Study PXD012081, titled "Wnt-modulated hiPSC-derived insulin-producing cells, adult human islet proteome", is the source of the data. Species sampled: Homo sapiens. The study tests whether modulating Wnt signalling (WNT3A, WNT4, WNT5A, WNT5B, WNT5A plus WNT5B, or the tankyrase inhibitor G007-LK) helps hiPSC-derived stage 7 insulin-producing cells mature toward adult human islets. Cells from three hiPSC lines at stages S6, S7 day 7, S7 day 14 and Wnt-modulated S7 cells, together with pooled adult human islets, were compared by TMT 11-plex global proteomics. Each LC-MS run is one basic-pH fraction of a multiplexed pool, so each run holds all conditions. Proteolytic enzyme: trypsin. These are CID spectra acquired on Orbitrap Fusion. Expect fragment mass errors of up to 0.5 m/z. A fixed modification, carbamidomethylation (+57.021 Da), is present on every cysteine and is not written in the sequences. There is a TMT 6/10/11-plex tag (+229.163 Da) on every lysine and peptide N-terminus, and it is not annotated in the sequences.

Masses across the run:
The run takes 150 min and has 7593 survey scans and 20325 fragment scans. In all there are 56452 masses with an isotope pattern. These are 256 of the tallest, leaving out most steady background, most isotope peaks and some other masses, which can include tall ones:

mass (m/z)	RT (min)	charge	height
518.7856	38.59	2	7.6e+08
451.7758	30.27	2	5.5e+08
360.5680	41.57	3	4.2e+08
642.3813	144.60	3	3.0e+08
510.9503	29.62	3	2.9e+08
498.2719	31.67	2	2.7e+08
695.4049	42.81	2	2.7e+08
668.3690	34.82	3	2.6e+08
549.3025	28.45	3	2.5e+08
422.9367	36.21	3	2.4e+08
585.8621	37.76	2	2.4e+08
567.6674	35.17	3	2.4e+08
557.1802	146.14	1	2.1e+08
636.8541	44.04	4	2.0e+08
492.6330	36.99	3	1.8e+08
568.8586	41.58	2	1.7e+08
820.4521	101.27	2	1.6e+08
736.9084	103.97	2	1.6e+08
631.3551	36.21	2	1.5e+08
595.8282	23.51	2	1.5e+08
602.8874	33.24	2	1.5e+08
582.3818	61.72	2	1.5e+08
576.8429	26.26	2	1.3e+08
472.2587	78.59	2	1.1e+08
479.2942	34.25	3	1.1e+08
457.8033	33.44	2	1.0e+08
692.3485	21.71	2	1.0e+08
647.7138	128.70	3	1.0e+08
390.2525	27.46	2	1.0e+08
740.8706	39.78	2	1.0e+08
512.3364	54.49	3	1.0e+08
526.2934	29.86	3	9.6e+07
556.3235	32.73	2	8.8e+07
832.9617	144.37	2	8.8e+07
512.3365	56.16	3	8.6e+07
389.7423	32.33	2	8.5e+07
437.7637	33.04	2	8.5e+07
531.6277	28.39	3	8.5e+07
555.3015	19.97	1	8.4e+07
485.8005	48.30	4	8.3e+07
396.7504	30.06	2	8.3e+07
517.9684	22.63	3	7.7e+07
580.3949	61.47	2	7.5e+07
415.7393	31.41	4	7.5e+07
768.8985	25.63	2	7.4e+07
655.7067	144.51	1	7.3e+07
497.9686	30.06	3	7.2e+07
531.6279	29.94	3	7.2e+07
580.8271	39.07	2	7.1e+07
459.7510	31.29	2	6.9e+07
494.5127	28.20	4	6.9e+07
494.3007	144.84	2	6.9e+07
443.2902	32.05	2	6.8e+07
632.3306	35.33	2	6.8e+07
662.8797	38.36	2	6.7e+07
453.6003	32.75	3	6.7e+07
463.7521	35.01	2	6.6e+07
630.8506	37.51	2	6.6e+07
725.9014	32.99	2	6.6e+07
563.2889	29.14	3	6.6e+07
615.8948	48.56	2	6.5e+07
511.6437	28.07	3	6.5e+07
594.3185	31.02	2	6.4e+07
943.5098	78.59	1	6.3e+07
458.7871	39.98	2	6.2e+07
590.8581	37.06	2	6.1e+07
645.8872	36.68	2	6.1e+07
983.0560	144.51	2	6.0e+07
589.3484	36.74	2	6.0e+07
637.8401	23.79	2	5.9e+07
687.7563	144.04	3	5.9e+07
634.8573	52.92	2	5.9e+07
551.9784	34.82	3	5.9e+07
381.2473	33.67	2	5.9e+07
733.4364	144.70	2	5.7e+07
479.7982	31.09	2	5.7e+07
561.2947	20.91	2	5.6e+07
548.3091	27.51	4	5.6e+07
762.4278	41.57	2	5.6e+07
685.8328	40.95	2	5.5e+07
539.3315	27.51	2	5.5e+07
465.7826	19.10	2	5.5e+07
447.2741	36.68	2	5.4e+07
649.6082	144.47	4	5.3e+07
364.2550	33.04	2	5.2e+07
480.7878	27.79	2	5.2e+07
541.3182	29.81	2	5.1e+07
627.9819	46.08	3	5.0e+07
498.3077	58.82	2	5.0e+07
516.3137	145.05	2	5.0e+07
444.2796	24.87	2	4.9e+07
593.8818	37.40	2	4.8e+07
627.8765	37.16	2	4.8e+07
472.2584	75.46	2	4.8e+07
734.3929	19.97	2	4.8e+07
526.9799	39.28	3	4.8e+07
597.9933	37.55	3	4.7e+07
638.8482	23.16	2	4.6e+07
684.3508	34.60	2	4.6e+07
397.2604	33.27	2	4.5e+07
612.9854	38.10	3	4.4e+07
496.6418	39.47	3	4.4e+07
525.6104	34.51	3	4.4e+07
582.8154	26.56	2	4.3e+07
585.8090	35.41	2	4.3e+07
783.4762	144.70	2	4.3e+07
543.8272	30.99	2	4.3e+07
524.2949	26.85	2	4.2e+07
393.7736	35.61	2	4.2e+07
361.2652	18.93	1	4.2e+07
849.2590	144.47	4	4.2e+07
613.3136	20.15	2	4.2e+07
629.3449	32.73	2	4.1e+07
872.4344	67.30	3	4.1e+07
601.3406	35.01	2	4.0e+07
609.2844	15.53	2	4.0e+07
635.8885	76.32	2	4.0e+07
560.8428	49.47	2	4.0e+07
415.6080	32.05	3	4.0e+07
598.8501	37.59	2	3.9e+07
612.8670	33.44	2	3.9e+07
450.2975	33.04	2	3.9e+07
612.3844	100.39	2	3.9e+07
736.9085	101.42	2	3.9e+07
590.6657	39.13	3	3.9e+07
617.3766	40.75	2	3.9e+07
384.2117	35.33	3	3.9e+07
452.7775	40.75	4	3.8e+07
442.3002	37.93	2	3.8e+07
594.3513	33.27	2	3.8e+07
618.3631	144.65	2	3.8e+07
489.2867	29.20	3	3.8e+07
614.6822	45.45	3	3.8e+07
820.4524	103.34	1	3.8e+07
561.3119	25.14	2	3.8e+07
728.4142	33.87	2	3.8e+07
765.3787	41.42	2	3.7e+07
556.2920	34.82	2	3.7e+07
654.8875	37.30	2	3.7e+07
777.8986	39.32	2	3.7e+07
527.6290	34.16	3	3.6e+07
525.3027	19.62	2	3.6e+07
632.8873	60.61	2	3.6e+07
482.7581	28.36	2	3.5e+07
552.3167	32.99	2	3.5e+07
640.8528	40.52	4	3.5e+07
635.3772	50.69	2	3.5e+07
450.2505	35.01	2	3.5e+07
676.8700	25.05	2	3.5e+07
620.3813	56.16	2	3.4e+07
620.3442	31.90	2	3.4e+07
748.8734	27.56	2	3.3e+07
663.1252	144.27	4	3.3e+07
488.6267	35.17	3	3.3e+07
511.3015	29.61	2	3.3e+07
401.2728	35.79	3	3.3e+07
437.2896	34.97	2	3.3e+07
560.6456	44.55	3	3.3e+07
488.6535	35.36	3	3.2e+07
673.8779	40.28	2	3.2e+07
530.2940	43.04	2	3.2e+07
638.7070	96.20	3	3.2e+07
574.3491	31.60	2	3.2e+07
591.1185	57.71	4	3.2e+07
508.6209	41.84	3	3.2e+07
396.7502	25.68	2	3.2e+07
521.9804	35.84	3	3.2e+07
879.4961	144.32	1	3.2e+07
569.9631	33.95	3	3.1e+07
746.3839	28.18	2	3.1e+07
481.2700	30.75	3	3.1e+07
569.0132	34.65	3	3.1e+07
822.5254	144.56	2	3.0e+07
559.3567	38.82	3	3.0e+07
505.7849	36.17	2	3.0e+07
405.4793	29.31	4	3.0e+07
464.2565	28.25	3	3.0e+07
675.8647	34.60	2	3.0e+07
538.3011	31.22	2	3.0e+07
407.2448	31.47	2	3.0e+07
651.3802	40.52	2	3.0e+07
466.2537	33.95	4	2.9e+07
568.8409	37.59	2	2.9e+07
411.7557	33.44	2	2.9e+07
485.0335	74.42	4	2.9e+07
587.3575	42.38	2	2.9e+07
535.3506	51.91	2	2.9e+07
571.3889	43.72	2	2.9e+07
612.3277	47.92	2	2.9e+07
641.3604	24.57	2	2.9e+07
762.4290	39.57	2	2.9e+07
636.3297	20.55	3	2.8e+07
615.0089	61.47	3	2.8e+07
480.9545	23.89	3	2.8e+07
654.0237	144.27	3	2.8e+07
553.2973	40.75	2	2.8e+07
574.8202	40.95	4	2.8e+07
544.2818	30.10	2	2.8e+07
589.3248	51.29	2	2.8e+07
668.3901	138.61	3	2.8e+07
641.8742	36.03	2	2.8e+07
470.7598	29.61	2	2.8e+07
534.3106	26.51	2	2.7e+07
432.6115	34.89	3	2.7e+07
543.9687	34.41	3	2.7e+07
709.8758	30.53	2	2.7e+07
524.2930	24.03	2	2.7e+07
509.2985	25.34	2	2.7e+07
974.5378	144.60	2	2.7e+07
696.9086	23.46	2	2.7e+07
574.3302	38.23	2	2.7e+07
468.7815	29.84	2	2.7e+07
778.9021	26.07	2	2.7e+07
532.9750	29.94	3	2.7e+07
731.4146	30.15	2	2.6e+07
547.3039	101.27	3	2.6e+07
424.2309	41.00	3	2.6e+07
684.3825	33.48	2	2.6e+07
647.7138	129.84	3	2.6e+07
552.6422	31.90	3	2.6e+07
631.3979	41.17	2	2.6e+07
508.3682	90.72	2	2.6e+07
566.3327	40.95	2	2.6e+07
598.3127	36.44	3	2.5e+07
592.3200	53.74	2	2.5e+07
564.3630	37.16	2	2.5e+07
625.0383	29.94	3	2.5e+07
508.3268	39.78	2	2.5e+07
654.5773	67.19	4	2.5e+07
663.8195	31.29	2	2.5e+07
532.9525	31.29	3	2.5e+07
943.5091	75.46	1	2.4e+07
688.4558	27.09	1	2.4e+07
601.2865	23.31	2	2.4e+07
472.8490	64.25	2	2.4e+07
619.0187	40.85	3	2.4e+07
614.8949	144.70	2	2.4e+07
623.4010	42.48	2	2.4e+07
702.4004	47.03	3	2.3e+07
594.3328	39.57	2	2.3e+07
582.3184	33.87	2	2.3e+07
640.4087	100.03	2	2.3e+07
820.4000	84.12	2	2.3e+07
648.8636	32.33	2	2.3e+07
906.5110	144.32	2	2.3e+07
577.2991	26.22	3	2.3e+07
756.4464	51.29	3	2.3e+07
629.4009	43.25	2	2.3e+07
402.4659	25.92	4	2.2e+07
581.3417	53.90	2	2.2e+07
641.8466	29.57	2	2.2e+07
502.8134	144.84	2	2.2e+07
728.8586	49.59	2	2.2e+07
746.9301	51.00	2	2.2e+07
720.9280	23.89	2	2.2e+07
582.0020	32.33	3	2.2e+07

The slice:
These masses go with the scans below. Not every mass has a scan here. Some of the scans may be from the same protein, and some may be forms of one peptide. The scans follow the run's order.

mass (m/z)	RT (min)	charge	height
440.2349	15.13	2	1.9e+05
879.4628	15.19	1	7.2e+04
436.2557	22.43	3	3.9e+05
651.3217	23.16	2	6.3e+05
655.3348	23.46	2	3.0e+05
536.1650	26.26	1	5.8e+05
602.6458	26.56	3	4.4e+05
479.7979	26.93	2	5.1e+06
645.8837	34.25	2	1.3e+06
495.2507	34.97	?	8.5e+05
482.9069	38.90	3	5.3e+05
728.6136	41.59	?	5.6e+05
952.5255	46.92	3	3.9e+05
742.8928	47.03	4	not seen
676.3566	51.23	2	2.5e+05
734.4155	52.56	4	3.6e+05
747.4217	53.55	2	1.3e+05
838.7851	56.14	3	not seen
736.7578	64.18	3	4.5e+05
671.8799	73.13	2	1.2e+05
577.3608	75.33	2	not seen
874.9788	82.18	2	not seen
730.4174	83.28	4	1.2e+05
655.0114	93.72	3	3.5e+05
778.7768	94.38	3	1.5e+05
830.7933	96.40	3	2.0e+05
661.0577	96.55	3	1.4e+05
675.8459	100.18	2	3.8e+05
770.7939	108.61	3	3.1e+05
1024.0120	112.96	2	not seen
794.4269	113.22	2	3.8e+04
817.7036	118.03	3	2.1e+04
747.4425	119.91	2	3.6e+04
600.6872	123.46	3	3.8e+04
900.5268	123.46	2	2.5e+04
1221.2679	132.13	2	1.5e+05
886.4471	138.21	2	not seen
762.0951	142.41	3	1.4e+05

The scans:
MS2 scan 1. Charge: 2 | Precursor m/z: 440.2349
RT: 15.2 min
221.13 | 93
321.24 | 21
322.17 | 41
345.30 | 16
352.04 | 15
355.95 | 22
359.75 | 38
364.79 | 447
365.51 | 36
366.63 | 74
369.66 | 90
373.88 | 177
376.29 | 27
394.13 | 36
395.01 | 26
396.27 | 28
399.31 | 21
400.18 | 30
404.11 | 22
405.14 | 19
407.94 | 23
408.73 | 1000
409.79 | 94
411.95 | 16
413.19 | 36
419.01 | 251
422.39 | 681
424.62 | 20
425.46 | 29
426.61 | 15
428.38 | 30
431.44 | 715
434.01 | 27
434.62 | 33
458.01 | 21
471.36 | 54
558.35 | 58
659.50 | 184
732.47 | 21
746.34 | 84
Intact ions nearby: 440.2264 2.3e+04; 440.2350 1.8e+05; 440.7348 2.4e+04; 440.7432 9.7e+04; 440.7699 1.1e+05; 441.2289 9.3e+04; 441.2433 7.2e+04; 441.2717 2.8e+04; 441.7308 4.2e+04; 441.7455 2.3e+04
Shortlist: {"GIASTSD": "95%"}
Protein: Nucleoprotein TPR (TPR, P12270)
Annotated peaks:
ion	m/z
y2	221.13
y3	322.17
b2	400.18
precursor-18^2+	431.44
b3	471.36
b4	558.35
b5	659.50
b6	746.34

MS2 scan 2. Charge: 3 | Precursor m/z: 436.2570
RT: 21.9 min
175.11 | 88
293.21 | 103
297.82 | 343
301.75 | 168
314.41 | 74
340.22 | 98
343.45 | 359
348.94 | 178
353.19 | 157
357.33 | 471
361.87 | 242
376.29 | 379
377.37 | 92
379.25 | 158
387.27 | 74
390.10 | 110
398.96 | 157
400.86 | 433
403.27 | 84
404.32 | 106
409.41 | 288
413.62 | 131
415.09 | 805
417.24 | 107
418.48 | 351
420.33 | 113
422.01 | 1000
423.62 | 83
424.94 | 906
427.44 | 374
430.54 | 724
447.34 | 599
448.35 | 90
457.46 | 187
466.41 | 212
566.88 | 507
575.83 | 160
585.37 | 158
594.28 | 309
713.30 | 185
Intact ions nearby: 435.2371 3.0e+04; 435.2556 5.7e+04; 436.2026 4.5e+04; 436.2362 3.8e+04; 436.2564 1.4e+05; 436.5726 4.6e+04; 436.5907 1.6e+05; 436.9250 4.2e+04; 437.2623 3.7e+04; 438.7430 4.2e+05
Shortlist: {"LNQQM(+15.99)AK": "99%"}
Protein: Signal recognition particle subunit SRP54 (SRP54, P61011)
Annotated peaks:
ion	m/z
y3^2+	297.82
b1	343.45
b4^2+	357.33
y4^2+	361.87
y1	376.29
y1 M+1	377.37
b5-18^2+	422.01
precursor-18^3+	430.54
y2	447.34
y2 M+1	448.35
b2 or b6-18^2+	457.46
b6^2+	466.41
b3	585.37
y3	594.28
b4	713.30

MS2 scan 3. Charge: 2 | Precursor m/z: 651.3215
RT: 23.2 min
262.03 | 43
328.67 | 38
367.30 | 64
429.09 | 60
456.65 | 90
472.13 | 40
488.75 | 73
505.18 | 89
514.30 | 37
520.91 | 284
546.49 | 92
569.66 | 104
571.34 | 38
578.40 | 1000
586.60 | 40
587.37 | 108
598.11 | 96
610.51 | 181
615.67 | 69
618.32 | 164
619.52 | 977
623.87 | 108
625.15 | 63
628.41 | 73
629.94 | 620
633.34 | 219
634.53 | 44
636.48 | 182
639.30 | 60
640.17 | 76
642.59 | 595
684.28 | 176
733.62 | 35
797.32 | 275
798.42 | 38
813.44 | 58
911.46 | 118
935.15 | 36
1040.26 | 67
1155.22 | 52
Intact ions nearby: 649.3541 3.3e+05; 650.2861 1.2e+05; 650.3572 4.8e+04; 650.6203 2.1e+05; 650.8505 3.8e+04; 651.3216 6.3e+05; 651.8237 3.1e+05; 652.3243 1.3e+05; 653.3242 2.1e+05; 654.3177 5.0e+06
Shortlist: {"HM(+15.99)GILNEDQ": "99%"}
Protein: YEATS domain-containing protein 2 (YEATS2, Q9ULM3)
Annotated peaks:
ion	m/z
y2	262.03
b1	367.30
y4	505.18
b2	514.30
b7^2+	520.91
b3	571.34
b8^2+	578.40
y5	618.32
precursor-18^2+	642.59
b4	684.28
b5	797.32
b5 M+1	798.42
b6	911.46

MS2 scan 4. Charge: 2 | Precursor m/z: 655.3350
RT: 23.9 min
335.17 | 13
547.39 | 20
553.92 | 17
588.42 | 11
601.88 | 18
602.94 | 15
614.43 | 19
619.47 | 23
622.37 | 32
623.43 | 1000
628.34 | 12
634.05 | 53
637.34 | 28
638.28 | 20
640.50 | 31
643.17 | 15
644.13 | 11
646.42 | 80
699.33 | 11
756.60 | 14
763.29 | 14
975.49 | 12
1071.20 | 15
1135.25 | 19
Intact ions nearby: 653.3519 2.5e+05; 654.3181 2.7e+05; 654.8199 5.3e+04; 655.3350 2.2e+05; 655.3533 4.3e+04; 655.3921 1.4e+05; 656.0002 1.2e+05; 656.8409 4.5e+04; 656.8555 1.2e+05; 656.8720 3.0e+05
Shortlist: {"SGM(+15.99)LESGIDR": "90%"}
Protein: Biorientation of chromosomes in cell division protein 1-like 1 (BOD1L1, Q8NFC6)
Annotated peaks:
ion	m/z
b4	634.05
precursor-18^2+	646.42

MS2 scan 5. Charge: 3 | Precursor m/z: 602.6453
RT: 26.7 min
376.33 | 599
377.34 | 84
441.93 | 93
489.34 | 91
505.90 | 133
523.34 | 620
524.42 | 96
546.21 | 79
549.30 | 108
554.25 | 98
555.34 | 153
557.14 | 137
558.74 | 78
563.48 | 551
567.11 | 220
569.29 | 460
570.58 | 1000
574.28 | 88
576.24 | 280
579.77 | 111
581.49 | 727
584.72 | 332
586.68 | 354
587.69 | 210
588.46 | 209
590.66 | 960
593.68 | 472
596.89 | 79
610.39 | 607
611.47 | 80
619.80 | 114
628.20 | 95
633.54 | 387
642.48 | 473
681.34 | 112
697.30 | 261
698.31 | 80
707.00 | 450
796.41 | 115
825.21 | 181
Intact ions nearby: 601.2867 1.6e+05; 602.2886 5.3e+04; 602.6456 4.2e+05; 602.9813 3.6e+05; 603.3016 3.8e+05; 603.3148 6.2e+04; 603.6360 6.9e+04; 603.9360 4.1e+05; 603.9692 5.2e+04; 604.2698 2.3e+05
Shortlist: unknown

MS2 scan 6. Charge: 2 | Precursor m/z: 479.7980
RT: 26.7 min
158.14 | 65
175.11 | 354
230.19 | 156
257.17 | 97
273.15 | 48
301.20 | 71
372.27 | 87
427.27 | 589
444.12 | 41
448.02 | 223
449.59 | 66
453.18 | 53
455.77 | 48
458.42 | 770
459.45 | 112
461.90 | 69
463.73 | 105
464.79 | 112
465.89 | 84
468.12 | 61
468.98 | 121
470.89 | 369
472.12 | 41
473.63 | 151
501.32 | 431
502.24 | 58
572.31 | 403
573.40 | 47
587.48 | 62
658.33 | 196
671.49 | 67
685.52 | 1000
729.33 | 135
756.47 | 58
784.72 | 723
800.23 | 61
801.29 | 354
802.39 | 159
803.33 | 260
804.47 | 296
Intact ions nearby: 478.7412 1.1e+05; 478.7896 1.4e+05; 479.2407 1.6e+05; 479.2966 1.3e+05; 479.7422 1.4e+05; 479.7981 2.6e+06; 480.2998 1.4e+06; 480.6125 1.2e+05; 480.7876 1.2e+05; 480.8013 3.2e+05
Shortlist: {"AAEALVR": "99%"}
Protein: Laminin subunit alpha-1 (LAMA1, P25391)
Annotated peaks:
ion	m/z
y1-17	158.14
y1	175.11
y2-17	257.17
a1	273.15
b1	301.20
b2	372.27
y4	458.42
y4 M+1	459.45
precursor-18^2+	470.89
b3	501.32
b3 M+1	502.24
b4	572.31
b4 M+1	573.40
y5	587.48
y6	658.33
b5	685.52
a6	756.47

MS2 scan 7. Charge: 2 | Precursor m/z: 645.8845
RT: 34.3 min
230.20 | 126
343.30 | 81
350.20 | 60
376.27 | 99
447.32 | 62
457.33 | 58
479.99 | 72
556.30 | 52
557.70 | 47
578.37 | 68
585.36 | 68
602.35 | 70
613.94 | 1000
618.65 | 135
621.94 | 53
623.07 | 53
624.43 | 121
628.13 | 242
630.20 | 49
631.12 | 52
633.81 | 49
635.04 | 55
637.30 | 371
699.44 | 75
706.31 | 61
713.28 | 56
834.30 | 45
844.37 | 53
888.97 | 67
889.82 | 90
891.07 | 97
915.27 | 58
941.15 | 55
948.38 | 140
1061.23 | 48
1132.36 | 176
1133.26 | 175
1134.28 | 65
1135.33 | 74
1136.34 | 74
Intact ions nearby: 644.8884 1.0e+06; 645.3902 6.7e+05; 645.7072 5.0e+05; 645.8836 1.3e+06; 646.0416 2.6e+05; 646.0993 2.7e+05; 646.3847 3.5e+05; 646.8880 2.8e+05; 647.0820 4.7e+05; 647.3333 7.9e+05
Compared with scan 2, this peptide measures about 15.99 Da lighter. The peaks in common include that scan's b1, b3, b4, y1 and y2. Shifted by that mass: scan 2's y3 to 578.37.
Shortlist: {"LNQQMAK": "99%"}
Protein: Signal recognition particle subunit SRP54 (SRP54, P61011)
Annotated peaks:
ion	m/z
b1	343.30
y1	376.27
y2	447.32
b2	457.33
y3	578.37
b3	585.36
precursor-18^2+	637.30
y4	706.31
b4	713.28
b5	844.37
y6	948.38

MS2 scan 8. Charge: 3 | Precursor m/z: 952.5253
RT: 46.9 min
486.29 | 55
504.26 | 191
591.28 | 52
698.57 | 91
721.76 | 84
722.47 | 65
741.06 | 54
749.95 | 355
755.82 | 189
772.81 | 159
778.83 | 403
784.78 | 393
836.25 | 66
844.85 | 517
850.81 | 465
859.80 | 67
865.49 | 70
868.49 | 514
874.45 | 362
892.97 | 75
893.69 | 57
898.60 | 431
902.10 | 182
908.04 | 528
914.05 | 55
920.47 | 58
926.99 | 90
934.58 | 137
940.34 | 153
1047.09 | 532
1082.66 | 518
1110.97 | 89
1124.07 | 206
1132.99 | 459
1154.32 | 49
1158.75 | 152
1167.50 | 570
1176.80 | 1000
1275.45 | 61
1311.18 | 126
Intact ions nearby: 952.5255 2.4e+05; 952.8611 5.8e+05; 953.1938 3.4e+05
Shortlist: {"QEKPAEKPAETPVATSPTATD": "90%"}
Protein: UV excision repair protein RAD23 homolog B (RAD23B, P54727)
Annotated peaks:
ion	m/z
y5-18	486.29
y5	504.26
y6	591.28
b13^3+	698.57
b7^2+	749.95
b15^3+	755.82
b18^3+	850.81
b19^3+	874.45
b10^2+	898.60
b11-18^2+	940.34
b13^2+	1047.09
b14^2+	1082.66
b15-18^2+	1124.07
b15^2+	1132.99
b16^2+	1176.80
b19^2+	1311.18

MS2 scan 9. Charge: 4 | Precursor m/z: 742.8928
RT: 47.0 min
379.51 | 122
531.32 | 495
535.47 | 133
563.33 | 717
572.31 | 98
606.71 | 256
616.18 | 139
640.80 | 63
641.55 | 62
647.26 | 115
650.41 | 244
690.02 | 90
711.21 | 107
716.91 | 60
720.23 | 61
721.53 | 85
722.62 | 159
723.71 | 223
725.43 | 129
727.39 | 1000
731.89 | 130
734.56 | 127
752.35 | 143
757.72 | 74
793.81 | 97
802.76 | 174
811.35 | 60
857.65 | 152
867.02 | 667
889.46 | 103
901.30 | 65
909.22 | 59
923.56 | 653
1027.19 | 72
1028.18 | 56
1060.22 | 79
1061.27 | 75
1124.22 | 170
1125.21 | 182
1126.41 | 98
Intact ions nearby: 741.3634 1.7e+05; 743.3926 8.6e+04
Shortlist: {"KVAPQNDSFGTQLPPM(+15.99)HQQQSR": "90%"}
Protein: Far upstream element-binding protein 1 (FUBP1, Q96AE4)
Annotated peaks:
ion	m/z
b3^2+	379.51
b7^2+	606.71
b9^2+	723.71
b10^2+	752.35
b3	757.72
b11^2+	802.76
b12-18^2+	857.65

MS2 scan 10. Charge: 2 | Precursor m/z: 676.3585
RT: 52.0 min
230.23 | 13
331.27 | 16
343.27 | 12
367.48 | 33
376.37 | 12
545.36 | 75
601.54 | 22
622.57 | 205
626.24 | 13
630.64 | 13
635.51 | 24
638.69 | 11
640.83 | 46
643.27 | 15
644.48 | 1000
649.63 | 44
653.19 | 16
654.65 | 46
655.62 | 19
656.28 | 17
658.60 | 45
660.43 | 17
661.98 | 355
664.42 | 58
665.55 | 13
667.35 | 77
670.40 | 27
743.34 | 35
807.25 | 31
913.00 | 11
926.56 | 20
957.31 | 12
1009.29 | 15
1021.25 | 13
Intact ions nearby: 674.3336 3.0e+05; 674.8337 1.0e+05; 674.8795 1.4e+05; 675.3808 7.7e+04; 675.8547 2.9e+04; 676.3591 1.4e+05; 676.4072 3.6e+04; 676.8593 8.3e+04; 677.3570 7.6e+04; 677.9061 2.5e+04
Shortlist: {"ISDISM(+15.99)EVGR": "90%"}
Protein: Laminin subunit alpha-1 (LAMA1, P25391)
Annotated peaks:
ion	m/z
b3	545.36
b4	658.60
precursor-18^2+	667.35
y7	807.25

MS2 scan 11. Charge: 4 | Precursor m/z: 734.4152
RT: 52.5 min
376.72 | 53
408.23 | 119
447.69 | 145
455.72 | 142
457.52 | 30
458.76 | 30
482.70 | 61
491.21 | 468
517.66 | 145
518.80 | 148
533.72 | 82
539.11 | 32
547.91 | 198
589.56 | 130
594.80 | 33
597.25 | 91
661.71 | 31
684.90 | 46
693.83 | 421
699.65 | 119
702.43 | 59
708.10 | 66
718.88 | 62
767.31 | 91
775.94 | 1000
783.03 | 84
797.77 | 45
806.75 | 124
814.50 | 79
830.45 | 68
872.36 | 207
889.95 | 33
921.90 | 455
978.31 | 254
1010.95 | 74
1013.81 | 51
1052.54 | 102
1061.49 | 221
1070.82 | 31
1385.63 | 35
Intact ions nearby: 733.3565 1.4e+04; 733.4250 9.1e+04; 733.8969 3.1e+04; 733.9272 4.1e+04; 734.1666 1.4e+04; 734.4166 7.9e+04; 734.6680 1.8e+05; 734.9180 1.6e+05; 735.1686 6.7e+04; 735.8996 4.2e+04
Shortlist: {"INHSNNAIVKPPEM(+15.99)TPQAAAK": "99%"}
Protein: Splicing regulatory glutamine/lysine-rich protein 1 (SREK1, Q8WXA9)
Annotated peaks:
ion	m/z
y1	376.72
y6^2+	408.23
y2	447.69
b6^2+	455.72
b2	457.52
b7^2+	491.21
b10^3+	517.66
y3	518.80
y4	589.56
b3	594.80
b9^2+	597.25
y11^2+	693.83
y5-18	699.65
b15^3+	708.10
b10^2+	775.94
b17^3+	783.03
y6-17	797.77
b18^3+	806.75
b19^3+	830.45
y12^2+	872.36
y13^2+	921.90
y14^2+	978.31
b14^2+	1010.95
y15^2+	1013.81
b15-18^2+	1052.54
b15^2+	1061.49
y16^2+	1070.82

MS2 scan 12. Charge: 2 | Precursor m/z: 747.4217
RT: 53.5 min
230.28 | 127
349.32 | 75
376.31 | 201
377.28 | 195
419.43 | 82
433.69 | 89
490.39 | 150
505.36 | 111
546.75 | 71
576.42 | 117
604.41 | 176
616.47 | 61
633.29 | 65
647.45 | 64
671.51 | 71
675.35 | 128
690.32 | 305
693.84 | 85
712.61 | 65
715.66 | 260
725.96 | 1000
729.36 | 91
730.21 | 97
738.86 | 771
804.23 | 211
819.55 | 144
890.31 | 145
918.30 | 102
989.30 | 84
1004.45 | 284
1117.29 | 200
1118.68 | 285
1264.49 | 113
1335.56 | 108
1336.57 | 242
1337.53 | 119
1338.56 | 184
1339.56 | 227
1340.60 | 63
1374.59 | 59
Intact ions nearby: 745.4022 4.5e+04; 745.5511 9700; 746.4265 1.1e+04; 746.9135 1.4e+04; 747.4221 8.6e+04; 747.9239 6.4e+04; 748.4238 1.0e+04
Shortlist: {"FLNAENAQ(+0.98)K": "99%"}
Protein: Ran-specific GTPase-activating protein (RANBP1, P43487)
Annotated peaks:
ion	m/z
a1	349.32
y1	376.31
b2	490.39
y2	505.36
y3 or a3	576.42
b3	604.41
a4	647.45
b4	675.35
y4	690.32
precursor-18^2+	738.86
y5	819.55
y6	890.31
b6	918.30
y7	1004.45
b8	1118.68

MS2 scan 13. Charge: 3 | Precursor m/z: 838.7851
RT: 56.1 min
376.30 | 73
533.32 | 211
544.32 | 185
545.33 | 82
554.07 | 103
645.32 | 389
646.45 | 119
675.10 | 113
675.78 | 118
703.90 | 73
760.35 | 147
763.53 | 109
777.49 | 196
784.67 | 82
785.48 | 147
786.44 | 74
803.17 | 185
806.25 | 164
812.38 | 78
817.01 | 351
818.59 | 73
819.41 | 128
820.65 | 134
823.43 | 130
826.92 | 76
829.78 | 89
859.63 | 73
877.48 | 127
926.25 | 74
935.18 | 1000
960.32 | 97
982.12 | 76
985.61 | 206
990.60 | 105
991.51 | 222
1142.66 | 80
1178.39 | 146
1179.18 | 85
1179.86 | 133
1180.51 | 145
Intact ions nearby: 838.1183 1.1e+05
Shortlist: {"TSDSKEGGEGFTVDTPAK as its M+1 isotope": "99%"}
Protein: Biorientation of chromosomes in cell division protein 1-like 1 (BOD1L1, Q8NFC6)
Annotated peaks:
ion	m/z
y1	376.30
b3	533.32
y3	544.32
y3 M+1	545.33
b6^2+ or y8^2+	554.07
y4	645.32
y4 M+1	646.45
y11^2+ or b9^2+	675.78
b10^2+	703.90
y5	760.35
b11^2+	777.49
y6	859.63
b13^2+	877.48
b14^2+	935.18
y7	960.32
y15-18^2+	982.12
b15^2+	985.61
y15^2+	991.51

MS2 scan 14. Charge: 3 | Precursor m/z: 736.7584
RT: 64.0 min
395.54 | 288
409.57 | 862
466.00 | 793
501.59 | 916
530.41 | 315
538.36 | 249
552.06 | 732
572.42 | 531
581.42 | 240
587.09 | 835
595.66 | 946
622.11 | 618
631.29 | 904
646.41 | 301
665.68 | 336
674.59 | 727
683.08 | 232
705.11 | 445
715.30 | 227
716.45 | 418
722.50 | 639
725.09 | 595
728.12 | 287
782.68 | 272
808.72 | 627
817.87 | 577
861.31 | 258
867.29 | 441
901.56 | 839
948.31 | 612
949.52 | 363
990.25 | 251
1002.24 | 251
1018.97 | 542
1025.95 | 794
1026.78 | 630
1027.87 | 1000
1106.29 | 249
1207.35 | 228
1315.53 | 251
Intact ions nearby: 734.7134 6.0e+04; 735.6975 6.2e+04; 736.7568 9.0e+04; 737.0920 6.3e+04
Shortlist: {"TKELATSASQSAVSTLR": "99%"}
Protein: Laminin subunit alpha-1 (LAMA1, P25391)
Annotated peaks:
ion	m/z
b3^2+	409.57
b6^2+	552.06
y6	646.41
b9^2+	674.59
y7-18	715.30
b12^2+	817.87
y8	861.31
b13^2+	867.29
y11	1106.29
y12	1207.35

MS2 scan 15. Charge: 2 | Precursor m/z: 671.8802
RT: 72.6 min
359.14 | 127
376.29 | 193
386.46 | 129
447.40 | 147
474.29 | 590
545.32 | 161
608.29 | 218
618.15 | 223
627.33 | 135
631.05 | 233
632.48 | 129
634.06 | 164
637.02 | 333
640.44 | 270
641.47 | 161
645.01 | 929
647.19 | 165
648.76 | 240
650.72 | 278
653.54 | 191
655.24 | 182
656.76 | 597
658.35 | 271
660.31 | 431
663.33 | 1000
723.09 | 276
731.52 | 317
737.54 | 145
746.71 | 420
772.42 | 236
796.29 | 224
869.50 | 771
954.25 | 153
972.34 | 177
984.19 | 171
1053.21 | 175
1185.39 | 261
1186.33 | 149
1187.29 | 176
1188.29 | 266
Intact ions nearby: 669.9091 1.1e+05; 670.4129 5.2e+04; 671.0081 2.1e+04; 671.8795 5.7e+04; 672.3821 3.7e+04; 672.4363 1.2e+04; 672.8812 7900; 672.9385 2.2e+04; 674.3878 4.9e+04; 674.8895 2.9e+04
Shortlist: {"EDALNLSVPR": "99%"}
Protein: Chromodomain-helicase-DNA-binding protein 7 (CHD7, Q9P2D1)
Annotated peaks:
ion	m/z
b1	359.14
b2	474.29
b3	545.32
b4-18	640.44
b4	658.35
precursor-18^2+	663.33
b5	772.42
y8	869.50

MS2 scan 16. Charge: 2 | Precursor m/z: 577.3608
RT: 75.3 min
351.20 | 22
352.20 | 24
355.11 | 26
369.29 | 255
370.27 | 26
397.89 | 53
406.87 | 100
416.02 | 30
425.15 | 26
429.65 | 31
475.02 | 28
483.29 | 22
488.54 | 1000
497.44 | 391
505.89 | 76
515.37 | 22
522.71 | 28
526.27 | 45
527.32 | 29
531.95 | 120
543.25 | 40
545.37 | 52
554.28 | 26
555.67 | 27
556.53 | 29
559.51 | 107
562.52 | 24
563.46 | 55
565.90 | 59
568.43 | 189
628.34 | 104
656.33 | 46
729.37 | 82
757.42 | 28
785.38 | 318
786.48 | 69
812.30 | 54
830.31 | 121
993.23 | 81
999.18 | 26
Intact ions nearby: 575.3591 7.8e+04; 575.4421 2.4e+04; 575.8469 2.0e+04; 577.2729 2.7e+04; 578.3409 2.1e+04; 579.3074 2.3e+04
Shortlist: {"SLLLEPPR": "90%"}
Protein: Kelch-like protein 22 (KLHL22, Q53GT1)
Annotated peaks:
ion	m/z
y3-18	351.20
y3-17	352.20
y3	369.29
y3 M+1	370.27
a3	515.37
b3	543.25
precursor-18^2+	568.43
a4	628.34
b4	656.33
a5	757.42
b5	785.38
b5 M+1	786.48

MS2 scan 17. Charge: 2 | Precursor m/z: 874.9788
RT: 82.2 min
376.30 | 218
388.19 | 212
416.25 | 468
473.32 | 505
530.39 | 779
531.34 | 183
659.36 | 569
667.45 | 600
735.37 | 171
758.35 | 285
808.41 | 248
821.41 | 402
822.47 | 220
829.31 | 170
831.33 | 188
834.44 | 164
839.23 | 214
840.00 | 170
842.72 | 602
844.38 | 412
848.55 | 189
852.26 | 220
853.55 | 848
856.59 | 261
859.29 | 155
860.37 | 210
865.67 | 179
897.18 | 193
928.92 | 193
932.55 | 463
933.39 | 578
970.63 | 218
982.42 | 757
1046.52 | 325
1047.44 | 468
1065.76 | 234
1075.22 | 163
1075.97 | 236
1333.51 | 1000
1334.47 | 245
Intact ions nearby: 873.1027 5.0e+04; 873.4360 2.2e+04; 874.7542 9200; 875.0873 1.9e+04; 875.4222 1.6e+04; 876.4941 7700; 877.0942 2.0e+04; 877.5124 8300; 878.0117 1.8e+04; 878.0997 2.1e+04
Shortlist: {"GEPPFLASSEEK": "45%", "GM(+15.99)SAQGGAPSRQK": "10%", "none of these": "45%"}
Protein: Serine/threonine-protein kinase 33 (STK33, Q9BYT3), if the peptide is right
Annotated peaks, taking the likeliest candidate:
ion	m/z
y1	376.30
a2	388.19
b2	416.25
y10^2+	667.45
y5	808.41
y10	1333.51
y10 M+1	1334.47

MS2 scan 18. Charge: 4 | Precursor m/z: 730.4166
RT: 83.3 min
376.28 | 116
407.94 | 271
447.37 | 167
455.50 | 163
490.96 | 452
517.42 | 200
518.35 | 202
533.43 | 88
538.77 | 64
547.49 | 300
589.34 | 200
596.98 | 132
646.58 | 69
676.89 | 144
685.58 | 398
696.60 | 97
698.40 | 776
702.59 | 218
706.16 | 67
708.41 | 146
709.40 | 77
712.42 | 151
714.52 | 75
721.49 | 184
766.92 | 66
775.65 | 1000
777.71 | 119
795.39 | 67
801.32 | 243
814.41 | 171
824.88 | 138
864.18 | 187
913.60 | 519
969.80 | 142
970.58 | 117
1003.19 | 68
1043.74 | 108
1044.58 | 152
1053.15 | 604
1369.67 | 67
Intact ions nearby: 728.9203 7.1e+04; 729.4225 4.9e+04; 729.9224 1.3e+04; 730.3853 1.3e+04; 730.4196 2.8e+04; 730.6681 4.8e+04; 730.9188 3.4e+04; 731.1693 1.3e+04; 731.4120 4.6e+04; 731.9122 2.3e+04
Against scan 11, this peptide measures about 15.99 Da lighter. Shared peaks include scan 11's b9^2+, b10^2+, b10^3+, y1, y2, y3, y4 and y6^2+. Moved by the same mass, divided by the ion's charge: that scan's b15^2+ to 1053.15, b15^3+ to 702.59, b17^3+ to 777.71, b18^3+ to 801.32, b19^3+ to 824.88.
Shortlist: {"INHSNNAIVKPPEMTPQAAAK": "99%"}
Protein: Splicing regulatory glutamine/lysine-rich protein 1 (SREK1, Q8WXA9)
Annotated peaks:
ion	m/z
y1	376.28
y6^2+	407.94
y2	447.37
b6^2+	455.50
b7^2+	490.96
b10^3+	517.42
y3	518.35
b8^2+	547.49
y4	589.34
b9^2+	596.98
y11^2+	685.58
b15^3+	702.59
b10^2+	775.65
b17^3+	777.71
b5	795.39
b18^3+	801.32
y6	814.41
b19^3+	824.88
y13^2+	913.60
b15^2+	1053.15
y11	1369.67

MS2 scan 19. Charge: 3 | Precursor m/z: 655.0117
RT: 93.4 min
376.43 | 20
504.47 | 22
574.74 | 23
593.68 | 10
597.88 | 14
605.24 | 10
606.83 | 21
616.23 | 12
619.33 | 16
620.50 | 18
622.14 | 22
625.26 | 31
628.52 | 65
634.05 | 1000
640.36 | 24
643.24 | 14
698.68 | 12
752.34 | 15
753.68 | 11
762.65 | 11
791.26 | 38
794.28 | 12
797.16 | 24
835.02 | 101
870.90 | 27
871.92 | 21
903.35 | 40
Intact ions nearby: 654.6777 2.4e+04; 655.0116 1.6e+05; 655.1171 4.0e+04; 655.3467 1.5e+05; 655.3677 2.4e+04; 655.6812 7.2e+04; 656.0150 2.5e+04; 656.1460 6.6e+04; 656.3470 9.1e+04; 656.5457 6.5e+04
Shortlist: {"M(+15.99)REWFSETFQK": "80%", "none of these": "20%"}
Protein: Apolipoprotein C-I (APOC1, P02654), if the peptide is right
Annotated peaks:
ion	m/z
y1	376.43
y2	504.47

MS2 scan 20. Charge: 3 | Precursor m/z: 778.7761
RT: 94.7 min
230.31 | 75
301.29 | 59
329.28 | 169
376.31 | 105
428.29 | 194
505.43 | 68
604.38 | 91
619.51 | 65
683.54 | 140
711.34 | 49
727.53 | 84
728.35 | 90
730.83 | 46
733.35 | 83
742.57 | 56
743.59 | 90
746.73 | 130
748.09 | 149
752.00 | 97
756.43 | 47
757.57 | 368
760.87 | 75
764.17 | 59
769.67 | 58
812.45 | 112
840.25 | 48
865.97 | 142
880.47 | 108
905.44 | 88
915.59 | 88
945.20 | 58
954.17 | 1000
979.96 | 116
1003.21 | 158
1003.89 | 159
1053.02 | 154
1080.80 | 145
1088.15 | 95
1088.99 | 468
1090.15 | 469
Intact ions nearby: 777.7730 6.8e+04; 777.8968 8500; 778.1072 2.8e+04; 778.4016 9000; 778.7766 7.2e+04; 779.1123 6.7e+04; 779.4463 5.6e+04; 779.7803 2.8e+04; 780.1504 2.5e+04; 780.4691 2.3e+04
Shortlist: {"VVPGEEEQKFEVEK": "99%"}
Protein: Tissue-type plasminogen activator (PLAT, P00750)
Annotated peaks:
ion	m/z
a1	301.29
b1	329.28
y1	376.31
b2	428.29
y2	505.43
y3	604.38
y6^2+	619.51
y7^2+	683.54
b5	711.34
b9^2+	728.35
y4	733.35
y8^2+	748.09
y9^2+ or a6	812.45
b11^2+	865.97
y5	880.47
y11^2+	905.44
b12^2+	915.59
y12-18^2+	945.20
y12^2+	954.17
b13^2+	979.96
y13^2+	1003.89

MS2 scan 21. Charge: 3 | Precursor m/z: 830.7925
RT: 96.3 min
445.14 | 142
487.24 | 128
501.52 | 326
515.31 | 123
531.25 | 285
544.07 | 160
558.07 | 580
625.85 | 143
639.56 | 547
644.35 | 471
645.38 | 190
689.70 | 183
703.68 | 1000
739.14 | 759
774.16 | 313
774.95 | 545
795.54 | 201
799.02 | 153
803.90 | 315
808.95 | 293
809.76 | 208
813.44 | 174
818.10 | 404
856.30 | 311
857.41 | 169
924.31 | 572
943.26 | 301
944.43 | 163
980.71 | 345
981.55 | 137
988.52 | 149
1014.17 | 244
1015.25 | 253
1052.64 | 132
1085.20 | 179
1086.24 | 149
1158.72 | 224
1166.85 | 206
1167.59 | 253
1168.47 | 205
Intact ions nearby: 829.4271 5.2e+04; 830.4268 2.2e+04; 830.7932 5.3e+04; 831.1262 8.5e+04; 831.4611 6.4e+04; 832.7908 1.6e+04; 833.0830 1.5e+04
Shortlist: {"EGDKIIYQAASPDEGALVR": "99%"}
Protein: Phospholipid-transporting ATPase IA (ATP8A1, Q9Y2Q0)
Annotated peaks:
ion	m/z
b5^2+	501.52
y5	515.31
b3	531.25
b6^2+	558.07
b7^2+	639.56
y6	644.35
y6 M+1	645.38
b8^2+	703.68
b9^2+	739.14
b10^2+	774.16
b11-18^2+	808.95
b11^2+	818.10
y8	856.30
y8 M+1	857.41
b13^2+	924.31
y9	943.26
y9 M+1	944.43
y16^2+	980.71
b14^2+	988.52
b16^2+	1052.64
b18^2+	1158.72

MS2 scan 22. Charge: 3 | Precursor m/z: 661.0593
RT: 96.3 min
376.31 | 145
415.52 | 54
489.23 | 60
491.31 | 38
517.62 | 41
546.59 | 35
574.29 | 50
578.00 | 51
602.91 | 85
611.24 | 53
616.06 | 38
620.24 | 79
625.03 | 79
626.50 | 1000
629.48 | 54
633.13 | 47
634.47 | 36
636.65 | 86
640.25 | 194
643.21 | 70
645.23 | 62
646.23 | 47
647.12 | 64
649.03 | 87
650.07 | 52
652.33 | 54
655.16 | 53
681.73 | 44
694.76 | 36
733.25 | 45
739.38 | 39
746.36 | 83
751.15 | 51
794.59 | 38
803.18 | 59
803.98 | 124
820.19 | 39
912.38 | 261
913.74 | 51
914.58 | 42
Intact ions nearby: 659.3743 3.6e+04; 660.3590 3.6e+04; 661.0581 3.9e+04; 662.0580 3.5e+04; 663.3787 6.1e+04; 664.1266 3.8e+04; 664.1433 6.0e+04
Shortlist: {"LKEFGNTLEDK": "99%"}
Protein: Apolipoprotein C-I (APOC1, P02654)
Annotated peaks:
ion	m/z
y1	376.31
y2	491.31
y3	620.24
b7^2+	625.03
b9^2+	746.36
y10^2+	820.19

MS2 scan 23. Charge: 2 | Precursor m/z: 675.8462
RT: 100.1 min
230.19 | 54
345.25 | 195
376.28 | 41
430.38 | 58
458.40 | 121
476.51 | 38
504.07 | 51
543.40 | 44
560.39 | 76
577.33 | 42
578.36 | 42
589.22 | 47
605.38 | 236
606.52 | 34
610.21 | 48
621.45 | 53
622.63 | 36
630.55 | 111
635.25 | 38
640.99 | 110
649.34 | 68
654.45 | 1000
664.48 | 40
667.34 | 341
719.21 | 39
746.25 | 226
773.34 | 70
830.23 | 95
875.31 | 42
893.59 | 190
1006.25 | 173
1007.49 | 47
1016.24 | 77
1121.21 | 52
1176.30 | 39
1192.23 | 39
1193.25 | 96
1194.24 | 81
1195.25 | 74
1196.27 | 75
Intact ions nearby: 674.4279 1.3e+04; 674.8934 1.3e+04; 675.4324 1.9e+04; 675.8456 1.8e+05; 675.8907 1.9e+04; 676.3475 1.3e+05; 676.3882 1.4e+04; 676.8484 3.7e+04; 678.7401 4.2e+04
Shortlist: {"DIFPAGWCR": "99%"}
Protein: Sex comb on midleg-like protein 2 (SCML2, Q9UQR0)
Annotated peaks:
ion	m/z
b1	345.25
a2	430.38
b2	458.40
a3	577.33
y4	578.36
b3	605.38
b3 M+1	606.52
y5	649.34
y6	746.25
b5	773.34
b6	830.23
y7-18	875.31
y7	893.59
y8	1006.25

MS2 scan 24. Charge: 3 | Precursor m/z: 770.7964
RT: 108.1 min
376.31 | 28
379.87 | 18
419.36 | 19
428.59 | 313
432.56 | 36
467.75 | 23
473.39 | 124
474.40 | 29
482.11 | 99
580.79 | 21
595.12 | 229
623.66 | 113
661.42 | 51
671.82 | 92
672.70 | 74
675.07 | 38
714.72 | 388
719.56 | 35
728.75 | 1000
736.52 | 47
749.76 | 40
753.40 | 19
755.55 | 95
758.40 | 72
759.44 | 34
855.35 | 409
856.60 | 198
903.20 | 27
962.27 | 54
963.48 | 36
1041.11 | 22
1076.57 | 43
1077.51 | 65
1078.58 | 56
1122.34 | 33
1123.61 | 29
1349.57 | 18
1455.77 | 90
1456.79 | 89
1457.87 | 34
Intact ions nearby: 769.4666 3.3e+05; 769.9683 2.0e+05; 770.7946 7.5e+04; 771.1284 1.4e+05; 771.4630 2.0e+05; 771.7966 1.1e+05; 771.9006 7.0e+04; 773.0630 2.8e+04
Shortlist: {"FEKVPEGPIPPSTPK": "99%"}
Protein: Beta-galactosidase (GLB1, P16278)
Annotated peaks:
ion	m/z
y1	376.31
y6^2+	428.59
y2	473.39
y2 M+1	474.40
b4^2+	482.11
b6^2+	595.12
b7^2+	623.66
y4	661.42
b8^2+	671.82
y11^2+	675.07
b9-18^2+	719.56
b9^2+	728.75
y5	758.40
y5 M+1	759.44
y6	855.35
y13^2+	903.20
b9	1455.77
b9 M+1	1456.79

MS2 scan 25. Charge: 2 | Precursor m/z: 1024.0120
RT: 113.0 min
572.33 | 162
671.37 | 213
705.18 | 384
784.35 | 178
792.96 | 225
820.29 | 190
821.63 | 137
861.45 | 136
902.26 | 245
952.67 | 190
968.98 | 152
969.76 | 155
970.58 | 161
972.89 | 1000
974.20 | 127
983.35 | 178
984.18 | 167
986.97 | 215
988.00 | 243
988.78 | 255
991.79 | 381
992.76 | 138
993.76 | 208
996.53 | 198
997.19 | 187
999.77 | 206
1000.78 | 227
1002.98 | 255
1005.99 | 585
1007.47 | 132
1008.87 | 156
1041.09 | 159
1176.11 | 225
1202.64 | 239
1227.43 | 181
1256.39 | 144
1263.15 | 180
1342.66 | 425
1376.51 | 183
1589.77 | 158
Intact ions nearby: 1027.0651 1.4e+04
Shortlist: {"VENVLSGLGEDASNEER": "99%"}
Protein: Protein Shroom3 (SHROOM3, Q8TF72)
Annotated peaks:
ion	m/z
b3	572.33
b4	671.37
y6	705.18
b5	784.35
y7	820.29
y9	1005.99
b10	1227.43
b11	1342.66
y13	1376.51
y15	1589.77

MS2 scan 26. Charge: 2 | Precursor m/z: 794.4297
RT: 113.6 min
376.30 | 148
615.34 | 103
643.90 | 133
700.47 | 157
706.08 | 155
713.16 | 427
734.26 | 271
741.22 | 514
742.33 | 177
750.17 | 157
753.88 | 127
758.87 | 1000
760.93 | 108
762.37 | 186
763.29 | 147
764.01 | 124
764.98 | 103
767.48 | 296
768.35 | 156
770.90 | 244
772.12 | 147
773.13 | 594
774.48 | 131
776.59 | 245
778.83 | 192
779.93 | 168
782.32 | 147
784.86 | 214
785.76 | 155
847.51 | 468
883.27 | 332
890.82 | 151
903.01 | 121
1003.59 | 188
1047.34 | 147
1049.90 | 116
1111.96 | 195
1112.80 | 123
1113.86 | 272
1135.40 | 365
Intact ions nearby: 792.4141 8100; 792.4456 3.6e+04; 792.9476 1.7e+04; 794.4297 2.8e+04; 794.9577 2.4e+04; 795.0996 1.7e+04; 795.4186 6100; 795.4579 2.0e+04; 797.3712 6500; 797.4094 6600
Shortlist: {"GSCSLLPGPPFAR": "90%"}
Protein: Peroxisomal ATPase PEX6 (PEX6, Q13608)
Annotated peaks:
ion	m/z
b5	734.26
y7	741.22
y7 M+1	742.33
b6	847.51

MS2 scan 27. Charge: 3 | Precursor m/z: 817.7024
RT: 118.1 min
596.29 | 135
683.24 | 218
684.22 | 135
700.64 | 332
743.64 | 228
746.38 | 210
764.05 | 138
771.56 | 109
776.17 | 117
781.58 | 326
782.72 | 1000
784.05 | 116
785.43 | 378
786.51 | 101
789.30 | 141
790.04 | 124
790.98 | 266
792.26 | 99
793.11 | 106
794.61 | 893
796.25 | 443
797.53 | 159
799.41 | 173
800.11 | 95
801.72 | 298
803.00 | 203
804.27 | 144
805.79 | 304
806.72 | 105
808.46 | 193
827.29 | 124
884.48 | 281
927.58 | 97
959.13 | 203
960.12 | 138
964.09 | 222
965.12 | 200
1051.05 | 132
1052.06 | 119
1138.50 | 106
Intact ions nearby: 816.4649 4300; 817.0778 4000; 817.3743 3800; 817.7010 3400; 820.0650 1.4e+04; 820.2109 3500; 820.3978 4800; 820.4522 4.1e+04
Shortlist: {"DGDSCSISPQ(+0.98)DVYLSNFCR as its M+1 isotope": "50%", "DGDSCSISPQDVYLSN(+0.98)FCR as its M+1 isotope": "10%", "DGDSCSISPQDVYLSNFCR as its M+2 isotope": "5%", "none of these": "35%"}
Protein: Unconventional myosin-Vb (MYO5B, Q9ULV0), if the peptide is right
Annotated peaks, taking the likeliest candidate:
ion	m/z
y5	683.24
y11^2+	700.64
y12^2+	743.64
b12^2+	746.38
b5	764.05
y6	796.25
y13^2+	800.11
b14^2+	884.48
y7	959.13
y7 M+1	960.12
b7	964.09
b8	1051.05
b18^2+	1138.50

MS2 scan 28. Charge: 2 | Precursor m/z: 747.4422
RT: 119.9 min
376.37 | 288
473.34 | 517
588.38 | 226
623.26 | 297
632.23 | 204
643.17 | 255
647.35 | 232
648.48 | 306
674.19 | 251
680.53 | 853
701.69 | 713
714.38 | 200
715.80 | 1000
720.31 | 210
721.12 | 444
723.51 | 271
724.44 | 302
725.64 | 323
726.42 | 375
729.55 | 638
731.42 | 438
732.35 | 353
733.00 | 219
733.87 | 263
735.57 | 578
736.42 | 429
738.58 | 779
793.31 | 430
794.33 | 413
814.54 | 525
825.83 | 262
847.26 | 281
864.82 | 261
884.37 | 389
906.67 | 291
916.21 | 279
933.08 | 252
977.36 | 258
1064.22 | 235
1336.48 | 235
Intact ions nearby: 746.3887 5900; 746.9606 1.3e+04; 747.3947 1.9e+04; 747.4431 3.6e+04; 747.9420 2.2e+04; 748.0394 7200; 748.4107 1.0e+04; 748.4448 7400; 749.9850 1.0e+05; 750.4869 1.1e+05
Shortlist: {"SLSALLGCSK": "99%"}
Protein: Probable E3 ubiquitin-protein ligase HERC1 (HERC1, Q15751)
Annotated peaks:
ion	m/z
y1	376.37
b4	588.38
y3	623.26
y4	680.53
b5	701.69
precursor-18^2+	738.58
y5	793.31
b6	814.54
y6	906.67
y7	977.36

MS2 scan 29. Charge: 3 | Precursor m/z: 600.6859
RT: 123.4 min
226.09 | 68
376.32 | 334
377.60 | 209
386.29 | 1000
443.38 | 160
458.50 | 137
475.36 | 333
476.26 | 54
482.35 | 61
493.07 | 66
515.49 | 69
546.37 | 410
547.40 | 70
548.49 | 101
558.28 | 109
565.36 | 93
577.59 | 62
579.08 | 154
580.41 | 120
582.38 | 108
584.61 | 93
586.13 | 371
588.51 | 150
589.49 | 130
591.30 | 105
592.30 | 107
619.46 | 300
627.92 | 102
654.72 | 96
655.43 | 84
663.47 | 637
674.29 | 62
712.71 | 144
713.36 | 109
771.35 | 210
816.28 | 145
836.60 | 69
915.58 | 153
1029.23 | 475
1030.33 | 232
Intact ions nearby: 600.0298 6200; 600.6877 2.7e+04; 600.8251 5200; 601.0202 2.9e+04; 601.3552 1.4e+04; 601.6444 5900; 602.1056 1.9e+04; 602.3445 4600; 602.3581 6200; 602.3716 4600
Shortlist: {"VCVLDVNPQAVK": "99%"}
Protein: MAGUK p55 subfamily member 2 (MPP2, Q14168)
Annotated peaks:
ion	m/z
y1	376.32
y5^2+	386.29
y6^2+	443.38
b6^2+	458.50
y2	475.36
y2 M+1	476.26
y7^2+	493.07
b7^2+	515.49
y3	546.37
y3 M+1	547.40
b3	588.51
b9^2+	627.92
b10^2+	663.47
y4	674.29
b11^2+	712.71
y5	771.35
b5	816.28
b6	915.58

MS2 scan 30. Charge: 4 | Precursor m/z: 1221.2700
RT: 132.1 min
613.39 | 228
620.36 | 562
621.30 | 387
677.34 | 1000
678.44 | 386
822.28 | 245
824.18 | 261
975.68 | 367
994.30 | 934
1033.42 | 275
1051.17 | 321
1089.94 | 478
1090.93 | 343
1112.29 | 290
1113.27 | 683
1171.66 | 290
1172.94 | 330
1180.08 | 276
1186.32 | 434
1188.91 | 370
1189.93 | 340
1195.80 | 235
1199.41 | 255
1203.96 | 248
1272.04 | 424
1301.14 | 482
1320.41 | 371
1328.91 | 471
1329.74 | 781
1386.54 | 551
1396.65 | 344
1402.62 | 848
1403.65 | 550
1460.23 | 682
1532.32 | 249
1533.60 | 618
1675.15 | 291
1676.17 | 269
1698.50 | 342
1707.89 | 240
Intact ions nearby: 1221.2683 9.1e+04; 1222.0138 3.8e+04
Shortlist: not identified

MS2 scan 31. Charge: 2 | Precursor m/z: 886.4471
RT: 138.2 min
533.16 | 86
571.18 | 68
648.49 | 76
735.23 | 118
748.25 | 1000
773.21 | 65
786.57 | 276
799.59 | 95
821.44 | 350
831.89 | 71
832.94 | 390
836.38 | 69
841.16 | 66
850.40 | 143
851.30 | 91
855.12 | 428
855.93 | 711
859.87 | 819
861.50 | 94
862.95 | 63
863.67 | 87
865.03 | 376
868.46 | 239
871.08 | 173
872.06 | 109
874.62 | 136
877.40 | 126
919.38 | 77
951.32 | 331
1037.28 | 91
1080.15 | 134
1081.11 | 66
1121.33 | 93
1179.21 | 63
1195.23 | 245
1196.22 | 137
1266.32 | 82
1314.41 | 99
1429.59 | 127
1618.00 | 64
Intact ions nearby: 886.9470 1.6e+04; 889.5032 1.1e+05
Shortlist: {"LYSIDSEYNPWR": "90%"}
Protein: E3 ubiquitin-protein ligase UBR3 (UBR3, Q6ZT12)
Annotated peaks:
ion	m/z
y5	735.23
b5	821.44
precursor-18^2+	877.40
y7	951.32
b7	1037.28
y9	1179.21
y10	1266.32
b9	1314.41
y11	1429.59

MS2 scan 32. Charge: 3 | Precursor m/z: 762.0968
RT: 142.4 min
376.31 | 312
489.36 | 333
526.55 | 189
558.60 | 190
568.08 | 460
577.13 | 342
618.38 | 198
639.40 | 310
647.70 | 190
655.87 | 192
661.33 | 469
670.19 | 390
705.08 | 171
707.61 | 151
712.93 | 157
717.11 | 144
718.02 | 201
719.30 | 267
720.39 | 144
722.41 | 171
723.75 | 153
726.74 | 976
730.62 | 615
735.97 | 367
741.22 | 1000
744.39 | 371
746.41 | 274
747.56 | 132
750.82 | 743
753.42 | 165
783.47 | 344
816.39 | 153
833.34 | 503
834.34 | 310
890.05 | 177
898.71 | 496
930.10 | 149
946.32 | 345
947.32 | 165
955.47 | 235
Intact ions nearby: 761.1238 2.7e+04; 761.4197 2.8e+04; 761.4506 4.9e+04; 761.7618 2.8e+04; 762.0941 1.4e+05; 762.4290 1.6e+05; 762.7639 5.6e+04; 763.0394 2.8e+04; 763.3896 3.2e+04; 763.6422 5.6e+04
Shortlist: {"ELLHSQNTWLNTELK": "99%"}
Protein: Nucleoprotein TPR (TPR, P12270)
Annotated peaks:
ion	m/z
y1	376.31
y2	489.36
b7^2+	526.55
b8^2+	577.13
y3	618.38
b9^2+	670.19
y4	719.30
y4 M+1	720.39
b4	722.41
b10^2+	726.74
b11^2+	783.47
y5-17	816.39
y5	833.34
y5 M+1	834.34
b13^2+	898.71
y6	946.32
y6 M+1	947.32

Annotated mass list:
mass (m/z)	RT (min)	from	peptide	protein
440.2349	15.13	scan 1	GIASTSD	TPR
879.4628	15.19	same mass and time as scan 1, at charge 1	GIASTSD	TPR
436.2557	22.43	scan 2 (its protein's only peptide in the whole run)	LNQQM(+15.99)AK	SRP54 (rests on one peptide)
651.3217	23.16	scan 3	HM(+15.99)GILNEDQ	YEATS2
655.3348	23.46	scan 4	SGM(+15.99)LESGIDR	BOD1L1
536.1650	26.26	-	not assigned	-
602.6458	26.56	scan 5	not assigned	-
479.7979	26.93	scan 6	AAEALVR	LAMA1
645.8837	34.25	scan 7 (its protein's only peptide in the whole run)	LNQQMAK	SRP54 (rests on one peptide)
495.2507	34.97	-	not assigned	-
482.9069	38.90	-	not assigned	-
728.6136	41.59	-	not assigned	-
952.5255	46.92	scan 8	QEKPAEKPAETPVATSPTATD	RAD23B
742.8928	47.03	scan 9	KVAPQNDSFGTQLPPM(+15.99)HQQQSR	FUBP1
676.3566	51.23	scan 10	ISDISM(+15.99)EVGR	LAMA1
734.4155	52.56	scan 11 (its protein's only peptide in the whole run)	INHSNNAIVKPPEM(+15.99)TPQAAAK	SREK1 (rests on one peptide)
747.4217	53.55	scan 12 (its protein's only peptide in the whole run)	FLNAENAQ(+0.98)K	RANBP1 (rests on one peptide)
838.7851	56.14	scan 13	TSDSKEGGEGFTVDTPAK as its M+1 isotope	BOD1L1
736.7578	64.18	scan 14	TKELATSASQSAVSTLR	LAMA1
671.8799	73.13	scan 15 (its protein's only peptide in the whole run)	EDALNLSVPR	CHD7 (rests on one peptide)
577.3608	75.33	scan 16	SLLLEPPR	KLHL22
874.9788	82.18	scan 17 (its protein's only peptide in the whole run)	GEPPFLASSEEK (only a guess)	STK33, if the peptide is right (rests on one peptide)
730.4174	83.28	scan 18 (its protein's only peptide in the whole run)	INHSNNAIVKPPEMTPQAAAK	SREK1 (rests on one peptide)
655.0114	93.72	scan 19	M(+15.99)REWFSETFQK (uncertain)	APOC1, if the peptide is right
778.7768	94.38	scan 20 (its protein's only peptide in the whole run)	VVPGEEEQKFEVEK	PLAT (rests on one peptide)
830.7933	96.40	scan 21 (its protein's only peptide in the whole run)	EGDKIIYQAASPDEGALVR	ATP8A1 (rests on one peptide)
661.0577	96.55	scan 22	LKEFGNTLEDK	APOC1
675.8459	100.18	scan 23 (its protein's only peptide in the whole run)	DIFPAGWCR	SCML2 (rests on one peptide)
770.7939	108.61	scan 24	FEKVPEGPIPPSTPK	GLB1
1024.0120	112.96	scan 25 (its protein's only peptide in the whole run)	VENVLSGLGEDASNEER	SHROOM3 (rests on one peptide)
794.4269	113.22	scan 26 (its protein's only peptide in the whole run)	GSCSLLPGPPFAR	PEX6 (rests on one peptide)
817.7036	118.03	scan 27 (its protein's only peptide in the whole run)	DGDSCSISPQ(+0.98)DVYLSNFCR as its M+1 isotope (uncertain)	MYO5B, if the peptide is right (rests on one peptide)
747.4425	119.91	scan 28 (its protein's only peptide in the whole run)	SLSALLGCSK	HERC1 (rests on one peptide)
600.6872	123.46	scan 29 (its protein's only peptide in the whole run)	VCVLDVNPQAVK	MPP2 (rests on one peptide)
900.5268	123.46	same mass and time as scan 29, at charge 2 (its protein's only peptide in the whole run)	VCVLDVNPQAVK	MPP2 (rests on one peptide)
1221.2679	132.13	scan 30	not assigned	-
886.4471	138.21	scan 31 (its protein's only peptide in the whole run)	LYSIDSEYNPWR	UBR3 (rests on one peptide)
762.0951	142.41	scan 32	ELLHSQNTWLNTELK	TPR

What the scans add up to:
- Scans 1 and 32: 2 peptides of Nucleoprotein TPR (TPR, P12270). These scans cover residues 188-202 and 1657-1663 of its 2363 residues.
- Scans 4 and 13: 2 peptides of Biorientation of chromosomes in cell division protein 1-like 1 (BOD1L1, Q8NFC6). These scans cover residues 124-133 and 1340-1357 of its 3051 residues.
- Scans 6, 10 and 14: 3 peptides of Laminin subunit alpha-1 (LAMA1, P25391). These scans cover residues 1335-1344, 1763-1769 and 2011-2027 of its 3075 residues.